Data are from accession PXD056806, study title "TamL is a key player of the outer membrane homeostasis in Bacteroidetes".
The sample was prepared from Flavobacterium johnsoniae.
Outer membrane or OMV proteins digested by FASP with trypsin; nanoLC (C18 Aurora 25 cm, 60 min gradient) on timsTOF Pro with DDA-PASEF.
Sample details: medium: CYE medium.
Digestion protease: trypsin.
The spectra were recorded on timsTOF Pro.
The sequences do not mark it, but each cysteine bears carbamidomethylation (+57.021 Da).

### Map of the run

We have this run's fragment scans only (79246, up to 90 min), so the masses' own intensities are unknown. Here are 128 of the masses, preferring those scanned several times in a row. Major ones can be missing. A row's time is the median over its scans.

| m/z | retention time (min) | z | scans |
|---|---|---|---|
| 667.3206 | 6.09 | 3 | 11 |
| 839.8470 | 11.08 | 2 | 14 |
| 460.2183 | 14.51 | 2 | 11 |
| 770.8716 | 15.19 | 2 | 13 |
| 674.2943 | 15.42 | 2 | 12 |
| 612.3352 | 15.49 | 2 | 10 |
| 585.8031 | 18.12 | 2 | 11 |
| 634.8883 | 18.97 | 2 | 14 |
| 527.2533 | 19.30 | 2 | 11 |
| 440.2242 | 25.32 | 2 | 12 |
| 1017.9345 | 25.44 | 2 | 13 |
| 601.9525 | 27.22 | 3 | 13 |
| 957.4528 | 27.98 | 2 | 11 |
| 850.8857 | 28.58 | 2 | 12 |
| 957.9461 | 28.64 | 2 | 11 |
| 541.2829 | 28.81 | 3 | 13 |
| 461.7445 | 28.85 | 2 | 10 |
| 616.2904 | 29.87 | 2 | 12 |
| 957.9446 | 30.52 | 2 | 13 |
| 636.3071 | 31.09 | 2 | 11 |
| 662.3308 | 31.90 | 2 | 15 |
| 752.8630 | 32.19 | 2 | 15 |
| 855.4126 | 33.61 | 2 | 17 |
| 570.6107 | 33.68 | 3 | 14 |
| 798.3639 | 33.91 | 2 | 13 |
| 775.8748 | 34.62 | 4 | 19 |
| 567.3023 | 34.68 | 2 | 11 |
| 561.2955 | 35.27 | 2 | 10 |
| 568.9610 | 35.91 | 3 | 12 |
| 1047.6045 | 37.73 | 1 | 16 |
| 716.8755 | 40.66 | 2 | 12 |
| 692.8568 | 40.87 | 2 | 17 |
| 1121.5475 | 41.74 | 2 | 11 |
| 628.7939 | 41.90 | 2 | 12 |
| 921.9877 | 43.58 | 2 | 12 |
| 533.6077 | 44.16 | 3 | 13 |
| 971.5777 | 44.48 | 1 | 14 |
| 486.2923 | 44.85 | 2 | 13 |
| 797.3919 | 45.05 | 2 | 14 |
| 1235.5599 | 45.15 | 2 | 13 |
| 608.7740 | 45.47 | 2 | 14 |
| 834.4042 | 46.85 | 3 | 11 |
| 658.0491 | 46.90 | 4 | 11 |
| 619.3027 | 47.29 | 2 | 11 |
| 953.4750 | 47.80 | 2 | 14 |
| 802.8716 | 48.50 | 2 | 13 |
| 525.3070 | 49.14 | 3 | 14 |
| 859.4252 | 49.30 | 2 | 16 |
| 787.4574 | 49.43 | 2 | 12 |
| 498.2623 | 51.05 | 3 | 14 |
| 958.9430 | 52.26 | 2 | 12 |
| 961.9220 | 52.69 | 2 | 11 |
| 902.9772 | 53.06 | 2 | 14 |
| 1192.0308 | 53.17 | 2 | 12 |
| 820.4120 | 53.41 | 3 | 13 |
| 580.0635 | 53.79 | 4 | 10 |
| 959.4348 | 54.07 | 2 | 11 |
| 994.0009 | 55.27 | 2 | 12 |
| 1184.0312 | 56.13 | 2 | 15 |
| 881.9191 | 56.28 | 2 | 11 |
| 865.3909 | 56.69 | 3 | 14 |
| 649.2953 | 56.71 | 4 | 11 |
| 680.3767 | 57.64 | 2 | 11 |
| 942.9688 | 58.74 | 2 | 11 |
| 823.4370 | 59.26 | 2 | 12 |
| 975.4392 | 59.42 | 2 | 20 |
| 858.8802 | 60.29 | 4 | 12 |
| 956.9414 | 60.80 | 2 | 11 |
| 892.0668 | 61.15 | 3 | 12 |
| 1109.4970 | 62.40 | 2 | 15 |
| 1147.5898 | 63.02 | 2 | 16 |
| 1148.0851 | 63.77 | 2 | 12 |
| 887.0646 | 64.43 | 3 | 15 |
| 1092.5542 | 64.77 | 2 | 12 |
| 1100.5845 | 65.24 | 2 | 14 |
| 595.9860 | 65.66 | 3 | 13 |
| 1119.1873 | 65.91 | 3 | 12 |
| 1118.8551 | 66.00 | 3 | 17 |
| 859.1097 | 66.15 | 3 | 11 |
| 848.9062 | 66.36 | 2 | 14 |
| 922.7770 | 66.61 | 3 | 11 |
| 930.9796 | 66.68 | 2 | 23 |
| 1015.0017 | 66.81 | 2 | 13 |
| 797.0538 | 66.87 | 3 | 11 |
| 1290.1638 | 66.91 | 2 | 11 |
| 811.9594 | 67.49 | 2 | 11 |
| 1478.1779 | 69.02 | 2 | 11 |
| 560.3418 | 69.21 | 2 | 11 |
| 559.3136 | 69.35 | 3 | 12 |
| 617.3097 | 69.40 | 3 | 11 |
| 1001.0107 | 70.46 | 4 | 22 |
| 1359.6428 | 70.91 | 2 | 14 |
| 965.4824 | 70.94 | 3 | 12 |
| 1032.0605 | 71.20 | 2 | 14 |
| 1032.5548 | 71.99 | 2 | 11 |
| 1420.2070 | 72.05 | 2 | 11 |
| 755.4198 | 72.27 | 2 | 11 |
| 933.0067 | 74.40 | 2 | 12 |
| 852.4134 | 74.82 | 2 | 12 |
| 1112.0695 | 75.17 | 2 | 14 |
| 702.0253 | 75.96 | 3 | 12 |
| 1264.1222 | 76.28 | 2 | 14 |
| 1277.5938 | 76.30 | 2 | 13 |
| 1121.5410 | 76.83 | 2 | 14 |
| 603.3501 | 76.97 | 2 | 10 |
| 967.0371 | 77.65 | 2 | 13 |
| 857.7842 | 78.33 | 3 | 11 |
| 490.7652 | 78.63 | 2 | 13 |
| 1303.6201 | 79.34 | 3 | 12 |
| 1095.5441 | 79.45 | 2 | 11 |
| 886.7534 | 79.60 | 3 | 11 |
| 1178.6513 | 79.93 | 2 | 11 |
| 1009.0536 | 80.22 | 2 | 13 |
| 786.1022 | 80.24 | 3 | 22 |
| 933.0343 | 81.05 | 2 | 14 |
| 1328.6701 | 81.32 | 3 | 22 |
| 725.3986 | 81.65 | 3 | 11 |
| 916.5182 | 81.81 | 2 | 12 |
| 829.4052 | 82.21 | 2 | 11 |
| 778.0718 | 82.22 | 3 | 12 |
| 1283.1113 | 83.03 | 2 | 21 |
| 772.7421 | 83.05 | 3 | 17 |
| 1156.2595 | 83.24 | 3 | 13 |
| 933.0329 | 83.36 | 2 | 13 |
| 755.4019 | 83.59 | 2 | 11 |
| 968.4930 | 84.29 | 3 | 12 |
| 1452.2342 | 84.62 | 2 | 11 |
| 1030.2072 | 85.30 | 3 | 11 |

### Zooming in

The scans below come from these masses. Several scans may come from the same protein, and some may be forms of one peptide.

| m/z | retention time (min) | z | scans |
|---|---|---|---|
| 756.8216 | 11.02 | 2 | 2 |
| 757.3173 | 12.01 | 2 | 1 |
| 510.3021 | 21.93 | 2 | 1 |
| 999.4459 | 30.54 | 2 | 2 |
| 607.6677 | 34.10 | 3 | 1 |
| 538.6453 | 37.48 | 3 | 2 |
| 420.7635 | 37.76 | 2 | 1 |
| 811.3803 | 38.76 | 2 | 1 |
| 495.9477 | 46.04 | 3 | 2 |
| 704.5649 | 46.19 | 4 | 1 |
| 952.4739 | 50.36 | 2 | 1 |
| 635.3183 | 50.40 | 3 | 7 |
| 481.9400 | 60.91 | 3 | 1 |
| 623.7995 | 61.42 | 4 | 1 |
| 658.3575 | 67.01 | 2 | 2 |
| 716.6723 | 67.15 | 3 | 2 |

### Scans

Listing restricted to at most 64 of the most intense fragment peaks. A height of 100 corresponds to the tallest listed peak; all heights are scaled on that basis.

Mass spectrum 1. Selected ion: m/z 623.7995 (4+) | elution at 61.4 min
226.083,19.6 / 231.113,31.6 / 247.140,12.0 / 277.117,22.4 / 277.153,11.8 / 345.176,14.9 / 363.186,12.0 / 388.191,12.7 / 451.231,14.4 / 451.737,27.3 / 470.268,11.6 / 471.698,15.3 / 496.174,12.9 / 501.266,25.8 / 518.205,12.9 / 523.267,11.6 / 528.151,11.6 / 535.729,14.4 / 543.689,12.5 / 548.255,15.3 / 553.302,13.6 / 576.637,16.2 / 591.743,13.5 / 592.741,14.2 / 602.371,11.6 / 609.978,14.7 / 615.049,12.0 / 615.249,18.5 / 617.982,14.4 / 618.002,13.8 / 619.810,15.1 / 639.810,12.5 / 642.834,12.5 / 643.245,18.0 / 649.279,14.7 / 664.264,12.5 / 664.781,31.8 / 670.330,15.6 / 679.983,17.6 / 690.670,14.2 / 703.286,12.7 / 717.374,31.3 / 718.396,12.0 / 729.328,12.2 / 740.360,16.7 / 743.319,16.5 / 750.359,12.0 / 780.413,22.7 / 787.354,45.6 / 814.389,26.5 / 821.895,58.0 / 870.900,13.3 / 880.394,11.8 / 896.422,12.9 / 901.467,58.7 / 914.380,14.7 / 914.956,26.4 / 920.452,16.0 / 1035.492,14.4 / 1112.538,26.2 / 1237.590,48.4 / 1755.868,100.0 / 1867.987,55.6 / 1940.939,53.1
Ions assigned:
363.186 → y3
717.374 → y6
901.467 → y8
451.231 → y8++
642.834 → y11++
821.895 → y14++
548.255 → y14+++
1755.868 → y15
1940.939 → y17
1035.492 → y18++
690.670 → y18+++
345.176 → y3-H2O
664.781 → b11-NH3++
787.354 → b13-H2O++
Candidate: QFFENALNDEHFVPSPEKSEK
Chance of being right: 0.90
Source protein: Chaperone protein DnaJ (dnaJ, A5F9S3)

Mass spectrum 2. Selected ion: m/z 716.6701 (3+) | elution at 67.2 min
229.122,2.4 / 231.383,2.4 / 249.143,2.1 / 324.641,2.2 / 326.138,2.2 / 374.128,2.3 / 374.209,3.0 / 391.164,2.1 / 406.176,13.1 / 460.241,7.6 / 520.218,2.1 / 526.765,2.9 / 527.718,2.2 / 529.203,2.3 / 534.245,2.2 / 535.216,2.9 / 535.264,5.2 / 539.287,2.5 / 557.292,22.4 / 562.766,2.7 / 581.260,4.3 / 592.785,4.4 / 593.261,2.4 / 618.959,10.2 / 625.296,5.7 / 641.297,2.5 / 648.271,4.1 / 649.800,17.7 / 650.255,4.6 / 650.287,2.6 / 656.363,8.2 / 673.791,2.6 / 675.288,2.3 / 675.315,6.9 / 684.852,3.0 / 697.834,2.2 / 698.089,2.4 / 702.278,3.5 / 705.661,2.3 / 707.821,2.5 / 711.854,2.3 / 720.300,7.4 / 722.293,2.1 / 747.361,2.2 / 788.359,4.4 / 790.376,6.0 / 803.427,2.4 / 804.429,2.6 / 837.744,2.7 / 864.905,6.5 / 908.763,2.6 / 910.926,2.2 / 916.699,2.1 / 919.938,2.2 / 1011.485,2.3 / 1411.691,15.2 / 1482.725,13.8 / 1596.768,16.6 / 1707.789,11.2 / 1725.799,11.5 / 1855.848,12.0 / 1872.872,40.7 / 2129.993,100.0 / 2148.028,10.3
Relative to scan 1, the neutral mass is about 344.18 Da lighter. Moved by the same mass, divided by the ion's charge: that scan's y8 to 557.292 (y5 here), y14++ to 649.800 (y11++ here), y15 to 1411.691 (y12 here), y17 to 1596.768 (y14 here).
Ions assigned:
460.241 → y4
557.292 → y5
656.363 → y6
803.427 → y7
535.264 → y9++
592.785 → y10++
649.800 → y11++
1411.691 → y12
1482.725 → y13
1596.768 → y14
1725.799 → y15
1872.872 → b16
539.287 → y5-H2O
526.765 → y9-NH3++
641.297 → y11-NH3++
697.834 → y12-NH3++
790.376 → y14-NH3++
1707.789 → y15-H2O
406.176 → b3-NH3
534.245 → b4-H2O
535.216 → b4-NH3
648.271 → b5-H2O
720.300 → b6-NH3
1855.848 → b16-NH3
391.164 → internal-FEN
529.203 → internal-DEHF
Candidate: QFFENALNDEHFVPSPEK
Chance of being right: 0.99
Source protein: Chaperone protein DnaJ (dnaJ, A5F9S3)

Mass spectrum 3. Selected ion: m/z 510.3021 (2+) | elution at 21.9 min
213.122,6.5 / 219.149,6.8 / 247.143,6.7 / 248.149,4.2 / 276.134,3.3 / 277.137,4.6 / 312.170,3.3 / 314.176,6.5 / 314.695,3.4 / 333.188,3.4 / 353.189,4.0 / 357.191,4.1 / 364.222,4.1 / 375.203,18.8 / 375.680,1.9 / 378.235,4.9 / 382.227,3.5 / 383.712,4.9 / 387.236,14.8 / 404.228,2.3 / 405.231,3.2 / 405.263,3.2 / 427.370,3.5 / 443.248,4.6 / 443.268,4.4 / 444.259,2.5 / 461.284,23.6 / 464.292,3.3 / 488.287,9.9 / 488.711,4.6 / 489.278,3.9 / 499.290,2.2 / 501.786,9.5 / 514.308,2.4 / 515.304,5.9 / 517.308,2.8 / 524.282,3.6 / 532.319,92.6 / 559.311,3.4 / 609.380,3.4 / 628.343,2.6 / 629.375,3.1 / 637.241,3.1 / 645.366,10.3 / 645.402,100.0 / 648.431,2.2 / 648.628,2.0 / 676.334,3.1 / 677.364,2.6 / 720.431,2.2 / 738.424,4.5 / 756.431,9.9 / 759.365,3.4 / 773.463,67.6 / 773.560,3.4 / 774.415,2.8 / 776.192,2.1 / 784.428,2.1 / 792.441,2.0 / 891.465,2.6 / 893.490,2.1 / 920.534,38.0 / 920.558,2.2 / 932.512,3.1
Ions assigned:
461.284 → y4
532.319 → y5
645.402 → y6
773.463 → y7
387.236 → y7++
920.534 → y8
247.143 → b2
375.203 → b3
488.287 → b4
443.268 → y4-H2O
444.259 → y4-NH3
514.308 → y5-H2O
314.695 → y6-NH3++
756.431 → y7-NH3
378.235 → y7-H2O++
357.191 → b3-H2O
219.149 → a2
501.786 → precursor-NH3++
276.134 → internal-FQ
Candidate: VFQLAGTRK
Chance of being right: 0.99
Source protein: Outer membrane efflux protein (Fjoh_4485, A5FBD6)

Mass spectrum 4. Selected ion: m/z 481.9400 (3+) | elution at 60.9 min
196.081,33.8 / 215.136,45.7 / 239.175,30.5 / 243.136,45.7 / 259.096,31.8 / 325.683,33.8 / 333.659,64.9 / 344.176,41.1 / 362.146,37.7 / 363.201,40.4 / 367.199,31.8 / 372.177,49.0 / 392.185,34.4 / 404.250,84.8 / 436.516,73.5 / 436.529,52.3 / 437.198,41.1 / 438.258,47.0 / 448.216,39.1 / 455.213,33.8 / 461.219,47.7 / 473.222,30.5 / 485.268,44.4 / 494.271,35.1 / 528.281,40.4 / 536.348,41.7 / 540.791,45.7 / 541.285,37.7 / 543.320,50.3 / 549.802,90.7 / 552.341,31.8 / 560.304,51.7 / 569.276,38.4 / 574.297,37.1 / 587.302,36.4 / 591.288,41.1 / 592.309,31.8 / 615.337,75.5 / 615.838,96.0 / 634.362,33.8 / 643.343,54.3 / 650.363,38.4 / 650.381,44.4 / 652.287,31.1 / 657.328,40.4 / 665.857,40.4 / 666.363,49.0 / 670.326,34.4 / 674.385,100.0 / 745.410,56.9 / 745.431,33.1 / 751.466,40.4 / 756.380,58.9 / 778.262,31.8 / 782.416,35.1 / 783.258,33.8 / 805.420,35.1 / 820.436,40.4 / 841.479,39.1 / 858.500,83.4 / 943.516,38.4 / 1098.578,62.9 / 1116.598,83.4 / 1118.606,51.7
Ions assigned:
404.250 → y3
674.385 → y6
745.410 → y7
858.500 → y8
494.271 → y9++
1116.598 → y10
615.337 → y11++
665.857 → y12++
215.136 → b2
543.320 → y5-NH3
841.479 → y8-NH3
485.268 → y9-H2O++
1098.578 → y10-H2O
549.802 → y10-H2O++
372.177 → internal-LEE
473.222 → internal-TLEE
615.838 → y11++ isotope
666.363 → y12++ isotope
Candidate: LTLEEIANGVEKK
Chance of being right: 0.99
Source protein: Chaperone protein DnaJ (dnaJ, A5F9S3)

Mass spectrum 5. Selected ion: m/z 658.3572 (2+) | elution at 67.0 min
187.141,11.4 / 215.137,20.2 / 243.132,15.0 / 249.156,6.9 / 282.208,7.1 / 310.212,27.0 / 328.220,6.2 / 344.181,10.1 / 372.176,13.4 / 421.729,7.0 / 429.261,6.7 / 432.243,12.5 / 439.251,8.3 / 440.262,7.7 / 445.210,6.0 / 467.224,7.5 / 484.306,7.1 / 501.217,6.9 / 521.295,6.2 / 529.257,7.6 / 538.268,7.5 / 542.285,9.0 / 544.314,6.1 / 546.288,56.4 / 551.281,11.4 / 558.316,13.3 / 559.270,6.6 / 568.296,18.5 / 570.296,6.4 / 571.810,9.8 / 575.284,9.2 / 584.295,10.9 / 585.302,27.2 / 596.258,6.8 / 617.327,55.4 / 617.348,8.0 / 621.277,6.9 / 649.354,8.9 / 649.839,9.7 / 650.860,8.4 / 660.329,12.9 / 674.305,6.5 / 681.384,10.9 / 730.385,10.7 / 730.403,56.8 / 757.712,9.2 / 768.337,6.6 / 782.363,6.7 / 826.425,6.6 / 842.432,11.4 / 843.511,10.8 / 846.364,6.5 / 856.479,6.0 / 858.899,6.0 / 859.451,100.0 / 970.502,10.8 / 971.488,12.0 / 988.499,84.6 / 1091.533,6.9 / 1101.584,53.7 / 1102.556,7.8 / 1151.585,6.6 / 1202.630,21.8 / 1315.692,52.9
Against scan 4, this peptide measures about 128.10 Da lighter. Shared peaks include scan 4's b2. Moved by the same mass: scan 4's y6 to 546.288 (y5 here), y8 to 730.403 (y7 here), y10 to 988.499 (y9 here).
Ions assigned:
432.243 → y4
546.288 → y5
617.327 → y6
730.403 → y7
859.451 → y8
988.499 → y9
1101.584 → y10
1202.630 → y11
215.137 → b2
328.220 → b3
529.257 → y5-NH3
842.432 → y8-NH3
970.502 → y9-H2O
542.285 → y10-H2O++
310.212 → b3-H2O
439.251 → b4-H2O
568.296 → b5-H2O
681.384 → b6-H2O
1151.585 → b11-H2O
187.141 → a2
649.354 → precursor-H2O++
649.839 → precursor-NH3++
243.132 → internal-LE
344.181 → internal-TLE
372.176 → internal-LEE
Candidate: LTLEEIANGVEK
Chance of being right: 0.99
Source protein: Chaperone protein DnaJ (dnaJ, A5F9S3)

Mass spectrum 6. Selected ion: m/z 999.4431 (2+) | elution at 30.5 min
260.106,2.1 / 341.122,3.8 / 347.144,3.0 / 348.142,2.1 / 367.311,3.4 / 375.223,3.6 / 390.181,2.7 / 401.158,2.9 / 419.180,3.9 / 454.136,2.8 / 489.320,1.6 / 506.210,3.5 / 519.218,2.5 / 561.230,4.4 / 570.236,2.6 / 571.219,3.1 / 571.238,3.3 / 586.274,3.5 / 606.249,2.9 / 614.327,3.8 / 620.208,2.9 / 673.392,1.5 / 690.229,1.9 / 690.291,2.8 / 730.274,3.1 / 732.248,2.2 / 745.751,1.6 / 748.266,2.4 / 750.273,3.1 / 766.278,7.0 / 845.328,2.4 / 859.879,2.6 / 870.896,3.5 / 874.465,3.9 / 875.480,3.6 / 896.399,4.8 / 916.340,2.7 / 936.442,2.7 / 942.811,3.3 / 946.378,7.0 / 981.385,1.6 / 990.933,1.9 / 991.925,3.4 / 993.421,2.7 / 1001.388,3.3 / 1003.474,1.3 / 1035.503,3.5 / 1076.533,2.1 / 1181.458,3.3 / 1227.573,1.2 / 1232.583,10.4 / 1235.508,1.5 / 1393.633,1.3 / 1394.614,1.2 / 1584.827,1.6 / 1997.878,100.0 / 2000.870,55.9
Ions assigned:
375.223 → y3
673.392 → y6
874.465 → y9
1232.583 → y12
260.106 → b2
347.144 → b3
606.249 → b6
766.278 → b7
1181.458 → b11
748.266 → b7-H2O
845.328 → b8-H2O
946.378 → b9-H2O
990.933 → precursor-NH3++
1997.878 → precursor
Candidate: MQSASTCPTCGGSGQILDK
Chance of being right: 0.90
Source protein: Chaperone protein DnaJ (dnaJ, A5F9S3)

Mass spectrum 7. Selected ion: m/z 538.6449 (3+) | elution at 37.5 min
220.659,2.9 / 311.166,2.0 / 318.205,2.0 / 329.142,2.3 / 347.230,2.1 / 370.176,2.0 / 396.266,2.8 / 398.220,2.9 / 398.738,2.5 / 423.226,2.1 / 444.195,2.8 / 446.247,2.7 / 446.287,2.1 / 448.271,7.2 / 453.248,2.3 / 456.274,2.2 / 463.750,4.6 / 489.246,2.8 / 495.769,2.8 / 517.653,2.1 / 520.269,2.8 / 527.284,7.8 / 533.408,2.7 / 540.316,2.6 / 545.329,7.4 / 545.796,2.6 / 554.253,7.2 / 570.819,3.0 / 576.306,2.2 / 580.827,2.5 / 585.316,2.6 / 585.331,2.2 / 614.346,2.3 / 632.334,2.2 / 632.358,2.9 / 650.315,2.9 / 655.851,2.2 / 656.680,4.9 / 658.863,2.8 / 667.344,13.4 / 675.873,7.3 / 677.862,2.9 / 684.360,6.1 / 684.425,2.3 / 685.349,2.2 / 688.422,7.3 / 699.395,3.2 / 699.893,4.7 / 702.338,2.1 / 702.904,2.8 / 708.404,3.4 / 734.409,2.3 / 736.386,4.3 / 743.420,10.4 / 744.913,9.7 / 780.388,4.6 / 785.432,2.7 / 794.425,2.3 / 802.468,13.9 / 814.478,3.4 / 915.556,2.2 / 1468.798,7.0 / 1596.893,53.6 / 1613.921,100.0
Ions assigned:
347.230 → y3
688.422 → y6
802.468 → y7
743.420 → y13++
684.360 → b6
463.750 → b8++
677.862 → b12++
734.409 → b13++
785.432 → y7-NH3
699.395 → y12-NH3++
1468.798 → y13-NH3
311.166 → b3-H2O
554.253 → b5-NH3
667.344 → b6-NH3
398.220 → b7-NH3++
576.306 → b10-NH3++
1613.921 → precursor
329.142 → internal-AEQ
699.893 → y12-NH3++ isotope
Candidate: KAEQNLKNELVSLK
Chance of being right: 0.99
Source protein: Outer membrane efflux protein (Fjoh_4485, A5FBD6)

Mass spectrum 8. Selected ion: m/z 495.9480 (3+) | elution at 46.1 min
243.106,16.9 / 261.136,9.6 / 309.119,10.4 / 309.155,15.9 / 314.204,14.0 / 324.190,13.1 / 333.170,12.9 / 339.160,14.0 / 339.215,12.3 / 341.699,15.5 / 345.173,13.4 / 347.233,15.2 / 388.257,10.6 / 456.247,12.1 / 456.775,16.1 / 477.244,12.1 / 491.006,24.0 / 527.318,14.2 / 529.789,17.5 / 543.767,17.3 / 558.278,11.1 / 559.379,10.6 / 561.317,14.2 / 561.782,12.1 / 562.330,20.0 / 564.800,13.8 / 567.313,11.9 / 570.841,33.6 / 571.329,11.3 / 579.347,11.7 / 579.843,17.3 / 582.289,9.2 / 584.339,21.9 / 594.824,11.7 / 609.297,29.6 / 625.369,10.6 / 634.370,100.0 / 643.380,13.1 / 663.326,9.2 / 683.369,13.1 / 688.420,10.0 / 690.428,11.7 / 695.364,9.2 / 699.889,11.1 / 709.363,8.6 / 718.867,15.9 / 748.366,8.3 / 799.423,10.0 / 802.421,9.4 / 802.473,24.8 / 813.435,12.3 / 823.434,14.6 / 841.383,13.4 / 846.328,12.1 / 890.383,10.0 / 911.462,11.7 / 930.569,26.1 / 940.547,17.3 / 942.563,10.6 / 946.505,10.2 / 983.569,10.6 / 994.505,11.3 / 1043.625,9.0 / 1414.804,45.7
Against scan 7, this peptide measures about 128.09 Da lighter. Recurring here: that scan's y3, y6 and y7.
Ions assigned:
347.233 → y3
559.379 → y5
688.420 → y6
802.473 → y7
930.569 → y8
1043.625 → y9
579.347 → y10++
643.380 → y11++
1414.804 → y12
456.775 → y8-H2O++
570.841 → y10-NH3++
634.370 → y11-H2O++
561.782 → b10-NH3++
456.247 → internal-NELV
Candidate: AEQNLKNELVSLK
Chance of being right: 0.99
Source protein: Outer membrane efflux protein (Fjoh_4485, A5FBD6)

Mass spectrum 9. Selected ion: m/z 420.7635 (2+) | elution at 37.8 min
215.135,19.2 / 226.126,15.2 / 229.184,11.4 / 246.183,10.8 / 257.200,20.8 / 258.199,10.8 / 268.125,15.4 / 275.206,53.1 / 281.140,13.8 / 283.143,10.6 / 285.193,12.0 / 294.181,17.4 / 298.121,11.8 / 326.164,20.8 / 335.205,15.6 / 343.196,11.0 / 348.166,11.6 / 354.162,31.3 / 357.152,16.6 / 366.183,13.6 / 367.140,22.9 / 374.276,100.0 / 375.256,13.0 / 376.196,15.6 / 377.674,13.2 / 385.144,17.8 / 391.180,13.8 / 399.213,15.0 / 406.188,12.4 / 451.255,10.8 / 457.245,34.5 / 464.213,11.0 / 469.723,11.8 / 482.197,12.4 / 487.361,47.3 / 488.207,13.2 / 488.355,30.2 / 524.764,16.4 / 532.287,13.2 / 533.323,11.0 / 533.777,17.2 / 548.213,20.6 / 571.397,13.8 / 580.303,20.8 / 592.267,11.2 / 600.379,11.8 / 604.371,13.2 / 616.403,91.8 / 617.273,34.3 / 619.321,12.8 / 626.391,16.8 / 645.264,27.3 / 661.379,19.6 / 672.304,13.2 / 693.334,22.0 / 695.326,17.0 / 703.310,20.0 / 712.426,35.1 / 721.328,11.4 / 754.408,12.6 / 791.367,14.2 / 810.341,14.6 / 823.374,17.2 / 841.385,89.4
Ions assigned:
275.206 → y2
374.276 → y3
487.361 → y4
616.403 → y5
354.162 → b3
257.200 → y2-H2O
Candidate: [-17.0265]-QLEIVKK
Chance of being right: 0.90
Source protein: Outer membrane efflux protein (Fjoh_4485, A5FBD6)

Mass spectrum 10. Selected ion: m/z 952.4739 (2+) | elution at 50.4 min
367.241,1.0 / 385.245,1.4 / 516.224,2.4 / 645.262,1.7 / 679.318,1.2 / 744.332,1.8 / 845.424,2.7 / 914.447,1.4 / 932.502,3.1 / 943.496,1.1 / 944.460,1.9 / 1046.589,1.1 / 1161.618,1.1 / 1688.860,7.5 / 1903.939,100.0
Ions assigned:
932.502 → y9
1688.860 → y15
516.224 → b4
645.262 → b5
744.332 → b6
1903.939 → precursor
Candidate: SQHYEVDIAQSDIVTAK
Chance of being right: 0.90
Source protein: Outer membrane efflux protein (Fjoh_4485, A5FBD6)

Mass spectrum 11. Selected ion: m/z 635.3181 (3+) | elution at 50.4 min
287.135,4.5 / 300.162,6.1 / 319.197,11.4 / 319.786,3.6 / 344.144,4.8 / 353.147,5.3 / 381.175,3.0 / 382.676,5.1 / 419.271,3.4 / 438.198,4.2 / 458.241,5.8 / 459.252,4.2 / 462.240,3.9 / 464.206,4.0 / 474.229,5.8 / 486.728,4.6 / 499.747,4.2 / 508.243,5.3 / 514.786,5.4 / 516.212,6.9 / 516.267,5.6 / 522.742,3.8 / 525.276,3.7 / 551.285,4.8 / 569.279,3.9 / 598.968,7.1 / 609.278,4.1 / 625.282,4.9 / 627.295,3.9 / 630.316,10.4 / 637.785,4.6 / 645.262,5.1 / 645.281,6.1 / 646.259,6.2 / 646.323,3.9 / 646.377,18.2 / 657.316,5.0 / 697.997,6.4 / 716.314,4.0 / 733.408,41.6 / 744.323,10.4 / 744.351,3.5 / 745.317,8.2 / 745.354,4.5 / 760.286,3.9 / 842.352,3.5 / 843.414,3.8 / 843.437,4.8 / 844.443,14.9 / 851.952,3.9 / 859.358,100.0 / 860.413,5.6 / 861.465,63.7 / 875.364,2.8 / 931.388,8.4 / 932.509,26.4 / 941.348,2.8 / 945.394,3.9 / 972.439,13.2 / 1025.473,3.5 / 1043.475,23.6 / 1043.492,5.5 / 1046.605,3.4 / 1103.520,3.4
Same neutral mass as scan 10, in a different charge state and at about the same time. Shared peaks include that scan's b5, b6 and y9.
Ions assigned:
319.197 → y3
646.377 → y6
733.408 → y7
861.465 → y8
932.509 → y9
645.262 → b5
744.323 → b6
859.358 → b7
972.439 → b8
486.728 → b8++
1043.475 → b9
844.443 → y8-NH3
458.241 → y9-NH3++
514.786 → y10-NH3++
1025.473 → b9-H2O
287.135 → internal-AQS
344.144 → internal-EVD
Candidate: SQHYEVDIAQSDIVTAK
Chance of being right: 0.99
Source protein: Outer membrane efflux protein (Fjoh_4485, A5FBD6)

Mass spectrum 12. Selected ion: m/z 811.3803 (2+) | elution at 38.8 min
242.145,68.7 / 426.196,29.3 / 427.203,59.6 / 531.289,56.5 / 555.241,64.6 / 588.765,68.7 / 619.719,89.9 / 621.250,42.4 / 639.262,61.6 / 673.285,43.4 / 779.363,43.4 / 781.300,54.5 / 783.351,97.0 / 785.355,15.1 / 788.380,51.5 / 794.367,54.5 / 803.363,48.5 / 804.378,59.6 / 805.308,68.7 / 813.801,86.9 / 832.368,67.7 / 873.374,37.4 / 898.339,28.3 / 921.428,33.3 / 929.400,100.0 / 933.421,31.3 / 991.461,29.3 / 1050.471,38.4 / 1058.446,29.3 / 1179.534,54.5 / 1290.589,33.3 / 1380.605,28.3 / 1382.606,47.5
Ions assigned:
531.289 → y4
921.428 → y7
1050.471 → y8
1179.534 → y9
1380.605 → y11
426.196 → b4-NH3
555.241 → b5-NH3
Candidate: QLSNEEFNENIER
Chance of being right: 0.90
Source protein: KAP P-loop domain protein (Fjoh_3630, A5FDT3)

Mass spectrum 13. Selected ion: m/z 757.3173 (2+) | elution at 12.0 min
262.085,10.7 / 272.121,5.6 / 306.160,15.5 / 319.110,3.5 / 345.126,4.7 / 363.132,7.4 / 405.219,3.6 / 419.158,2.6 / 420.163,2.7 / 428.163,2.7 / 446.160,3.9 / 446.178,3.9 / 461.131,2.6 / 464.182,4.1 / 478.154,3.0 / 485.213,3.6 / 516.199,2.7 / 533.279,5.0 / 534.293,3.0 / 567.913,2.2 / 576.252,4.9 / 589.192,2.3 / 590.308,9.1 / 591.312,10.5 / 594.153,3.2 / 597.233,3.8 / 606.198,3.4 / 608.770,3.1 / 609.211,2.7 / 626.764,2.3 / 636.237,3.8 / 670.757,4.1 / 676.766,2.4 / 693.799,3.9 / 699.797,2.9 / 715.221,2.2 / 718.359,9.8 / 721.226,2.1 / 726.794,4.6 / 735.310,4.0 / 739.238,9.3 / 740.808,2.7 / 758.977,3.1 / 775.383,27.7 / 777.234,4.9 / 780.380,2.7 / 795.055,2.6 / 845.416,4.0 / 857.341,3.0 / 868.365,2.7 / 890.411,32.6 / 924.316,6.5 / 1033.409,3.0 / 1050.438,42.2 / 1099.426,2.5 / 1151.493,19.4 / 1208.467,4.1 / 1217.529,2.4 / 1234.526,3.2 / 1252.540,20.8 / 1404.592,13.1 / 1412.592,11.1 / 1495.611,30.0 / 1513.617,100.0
Ions assigned:
306.160 → y2
533.279 → y4
590.308 → y5
718.359 → y6
775.383 → y7
890.411 → y8
1050.438 → y9
1151.493 → y10
576.252 → y10++
1252.540 → y11
626.764 → y11++
1412.592 → y12
262.085 → b2
363.132 → b3
464.182 → b4
739.238 → b6
924.316 → b8
1208.467 → b11
1033.409 → y9-NH3
1234.526 → y11-H2O
345.126 → b3-H2O
446.178 → b4-H2O
606.198 → b5-H2O
721.226 → b6-H2O
1513.617 → precursor
Candidate: TCTTCN[+0.9840]GQGQVMR
Chance of being right: 0.99
Source protein: Chaperone protein DnaJ (dnaJ, A5F9S3)

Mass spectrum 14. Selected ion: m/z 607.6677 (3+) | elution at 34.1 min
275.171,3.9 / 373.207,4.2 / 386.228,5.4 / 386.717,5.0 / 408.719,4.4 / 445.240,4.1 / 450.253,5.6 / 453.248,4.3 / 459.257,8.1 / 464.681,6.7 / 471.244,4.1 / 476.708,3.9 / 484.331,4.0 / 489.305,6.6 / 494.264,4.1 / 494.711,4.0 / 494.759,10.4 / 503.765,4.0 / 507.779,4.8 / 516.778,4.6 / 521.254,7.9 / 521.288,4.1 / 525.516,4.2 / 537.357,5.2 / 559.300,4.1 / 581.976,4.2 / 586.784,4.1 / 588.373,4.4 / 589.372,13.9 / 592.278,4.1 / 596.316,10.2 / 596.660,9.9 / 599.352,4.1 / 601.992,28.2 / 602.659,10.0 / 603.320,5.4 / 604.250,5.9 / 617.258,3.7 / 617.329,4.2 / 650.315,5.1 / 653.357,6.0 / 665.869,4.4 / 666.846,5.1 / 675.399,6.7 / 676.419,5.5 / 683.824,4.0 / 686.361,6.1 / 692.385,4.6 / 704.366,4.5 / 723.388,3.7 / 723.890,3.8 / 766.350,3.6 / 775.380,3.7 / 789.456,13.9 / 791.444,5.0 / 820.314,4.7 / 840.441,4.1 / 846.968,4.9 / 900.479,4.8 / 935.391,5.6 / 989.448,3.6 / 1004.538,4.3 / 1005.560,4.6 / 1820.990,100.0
Ions assigned:
275.171 → y2
489.305 → y4
588.373 → y5
675.399 → y6
789.456 → y7
459.257 → y8++
1004.538 → y9
484.331 → b4
599.352 → b5
516.778 → b9++
666.846 → b12++
723.388 → b13++
386.717 → y7-NH3++
900.479 → y8-NH3
450.253 → y8-H2O++
494.264 → y9-NH3++
603.320 → y11-NH3++
507.779 → b9-H2O++
601.992 → precursor-NH3+++
1820.990 → precursor
723.890 → b13++ isotope
Candidate: KNKIDFASQNSVLTQK
Chance of being right: 0.99
Source protein: Outer membrane efflux protein (Fjoh_4485, A5FBD6)

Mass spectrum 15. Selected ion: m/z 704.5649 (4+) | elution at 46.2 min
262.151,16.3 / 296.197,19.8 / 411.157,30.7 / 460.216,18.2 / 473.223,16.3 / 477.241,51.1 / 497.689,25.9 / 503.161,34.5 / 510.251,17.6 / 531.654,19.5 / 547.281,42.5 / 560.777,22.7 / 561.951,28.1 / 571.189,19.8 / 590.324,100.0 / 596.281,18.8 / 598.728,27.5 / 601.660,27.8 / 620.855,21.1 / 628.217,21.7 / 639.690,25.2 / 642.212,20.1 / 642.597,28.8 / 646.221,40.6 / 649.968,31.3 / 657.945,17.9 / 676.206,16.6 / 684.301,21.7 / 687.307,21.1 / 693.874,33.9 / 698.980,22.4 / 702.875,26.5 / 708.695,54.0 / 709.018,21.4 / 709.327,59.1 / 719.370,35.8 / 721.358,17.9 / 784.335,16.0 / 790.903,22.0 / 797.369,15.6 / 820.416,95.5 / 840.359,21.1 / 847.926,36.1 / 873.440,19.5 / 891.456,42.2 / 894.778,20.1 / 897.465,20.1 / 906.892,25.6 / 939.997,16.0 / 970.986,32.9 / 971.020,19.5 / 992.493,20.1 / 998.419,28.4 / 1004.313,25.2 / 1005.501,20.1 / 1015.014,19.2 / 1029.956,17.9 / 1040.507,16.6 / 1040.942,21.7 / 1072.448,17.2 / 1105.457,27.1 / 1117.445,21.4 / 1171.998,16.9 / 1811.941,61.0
Ions assigned:
262.151 → y2
477.241 → y4
590.324 → y5
719.370 → y6
820.416 → y7
891.456 → y8
1811.941 → y16
970.986 → y17++
411.157 → b4
571.189 → b5
628.217 → b6
1004.313 → b9
998.419 → b18++
460.216 → y4-NH3
873.440 → y8-H2O
790.903 → y14-H2O++
847.926 → y15-H2O++
897.465 → y16-H2O++
1005.501 → y18-H2O++
Candidate: HSDACGCSEVNLSHQEIATELNTSR
Chance of being right: 0.90
Source protein: CRP/FNR family transcriptional regulator, anaerobic regulatory protein (SAMN05444388_102440, A0A1M5J9U4)

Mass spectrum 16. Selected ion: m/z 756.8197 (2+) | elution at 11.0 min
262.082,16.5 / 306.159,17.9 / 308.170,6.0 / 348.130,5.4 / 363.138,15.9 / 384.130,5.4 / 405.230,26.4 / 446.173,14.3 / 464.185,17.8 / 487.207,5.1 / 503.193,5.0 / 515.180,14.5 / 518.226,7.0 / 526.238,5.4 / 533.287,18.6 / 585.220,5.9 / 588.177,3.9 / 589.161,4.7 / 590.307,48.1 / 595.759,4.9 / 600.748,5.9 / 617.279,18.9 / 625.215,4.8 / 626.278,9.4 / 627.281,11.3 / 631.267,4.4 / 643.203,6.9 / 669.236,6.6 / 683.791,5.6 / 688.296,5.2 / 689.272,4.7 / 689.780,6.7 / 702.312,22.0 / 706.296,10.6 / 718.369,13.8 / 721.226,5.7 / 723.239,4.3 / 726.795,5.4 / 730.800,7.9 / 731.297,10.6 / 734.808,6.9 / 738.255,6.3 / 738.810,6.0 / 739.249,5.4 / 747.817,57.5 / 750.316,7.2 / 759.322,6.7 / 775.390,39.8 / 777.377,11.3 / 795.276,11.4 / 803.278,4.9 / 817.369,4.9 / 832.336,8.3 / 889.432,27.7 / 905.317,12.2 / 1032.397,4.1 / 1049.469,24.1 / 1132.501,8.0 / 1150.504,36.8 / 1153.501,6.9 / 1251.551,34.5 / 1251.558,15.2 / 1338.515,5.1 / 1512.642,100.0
Relative to scan 13, the neutral mass is about 1.00 Da lighter. The peaks in common include that scan's b2, b3, b4, y2, y4, y5, y6 and y7. Moved by the same mass, divided by the ion's charge: scan 13's b6 to 738.255, y8 to 889.432, y10 to 1150.504, y11 to 1251.558, y11++ to 626.278.
Ions assigned:
306.159 → y2
405.230 → y3
533.287 → y4
590.307 → y5
718.369 → y6
775.390 → y7
889.432 → y8
1049.469 → y9
1150.504 → y10
1251.558 → y11
626.278 → y11++
706.296 → y12++
262.082 → b2
363.138 → b3
464.185 → b4
738.255 → b6
795.276 → b7
1338.515 → b12
1132.501 → y10-H2O
617.279 → y11-H2O++
446.173 → b4-H2O
721.226 → b6-NH3
905.317 → b8-H2O
747.817 → precursor-H2O++
1512.642 → precursor
Candidate: TCTTCNGQGQVMR
Chance of being right: 0.99
Source protein: Chaperone protein DnaJ (dnaJ, A5F9S3)

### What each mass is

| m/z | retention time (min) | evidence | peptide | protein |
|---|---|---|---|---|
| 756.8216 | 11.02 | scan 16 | TCTTCNGQGQVMR | dnaJ |
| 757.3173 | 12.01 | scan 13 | TCTTCN[+0.9840]GQGQVMR | dnaJ |
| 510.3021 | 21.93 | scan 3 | VFQLAGTRK | Outer membrane efflux protein (A5FBD6) |
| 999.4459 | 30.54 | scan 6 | MQSASTCPTCGGSGQILDK | dnaJ |
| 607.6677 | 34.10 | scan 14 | KNKIDFASQNSVLTQK | Outer membrane efflux protein (A5FBD6) |
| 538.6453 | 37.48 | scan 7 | KAEQNLKNELVSLK | Outer membrane efflux protein (A5FBD6) |
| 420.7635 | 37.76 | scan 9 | [-17.0265]-QLEIVKK | Outer membrane efflux protein (A5FBD6) |
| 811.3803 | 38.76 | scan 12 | QLSNEEFNENIER | KAP P-loop domain protein (A5FDT3) |
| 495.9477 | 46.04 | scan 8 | AEQNLKNELVSLK | Outer membrane efflux protein (A5FBD6) |
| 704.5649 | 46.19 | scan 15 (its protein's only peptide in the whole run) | HSDACGCSEVNLSHQEIATELNTSR | CRP/FNR family transcriptional regulator, anaerobic regulatory protein (A0A1M5J9U4) (rests on one peptide) |
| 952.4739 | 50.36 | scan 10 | SQHYEVDIAQSDIVTAK | Outer membrane efflux protein (A5FBD6) |
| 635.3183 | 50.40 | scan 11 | SQHYEVDIAQSDIVTAK | Outer membrane efflux protein (A5FBD6) |
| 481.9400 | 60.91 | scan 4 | LTLEEIANGVEKK | dnaJ |
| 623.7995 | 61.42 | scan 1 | QFFENALNDEHFVPSPEKSEK | dnaJ |
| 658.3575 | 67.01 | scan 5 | LTLEEIANGVEK | dnaJ |
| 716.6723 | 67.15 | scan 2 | QFFENALNDEHFVPSPEK | dnaJ |

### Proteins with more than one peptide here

- Scans 1, 2, 4, 5, 6, 13 and 16: 6 peptides of Chaperone protein DnaJ (dnaJ, A5F9S3). These scans cover residues 126-138, 154-166, 175-193 and 337-357 of its 368 residues.
- Scans 3, 7, 8, 9, 10, 11 and 14: 6 peptides of Outer membrane efflux protein (Fjoh_4485, A5FBD6). These scans cover residues 43-59, 100-123, 149-155 and 197-210 of its 417 residues.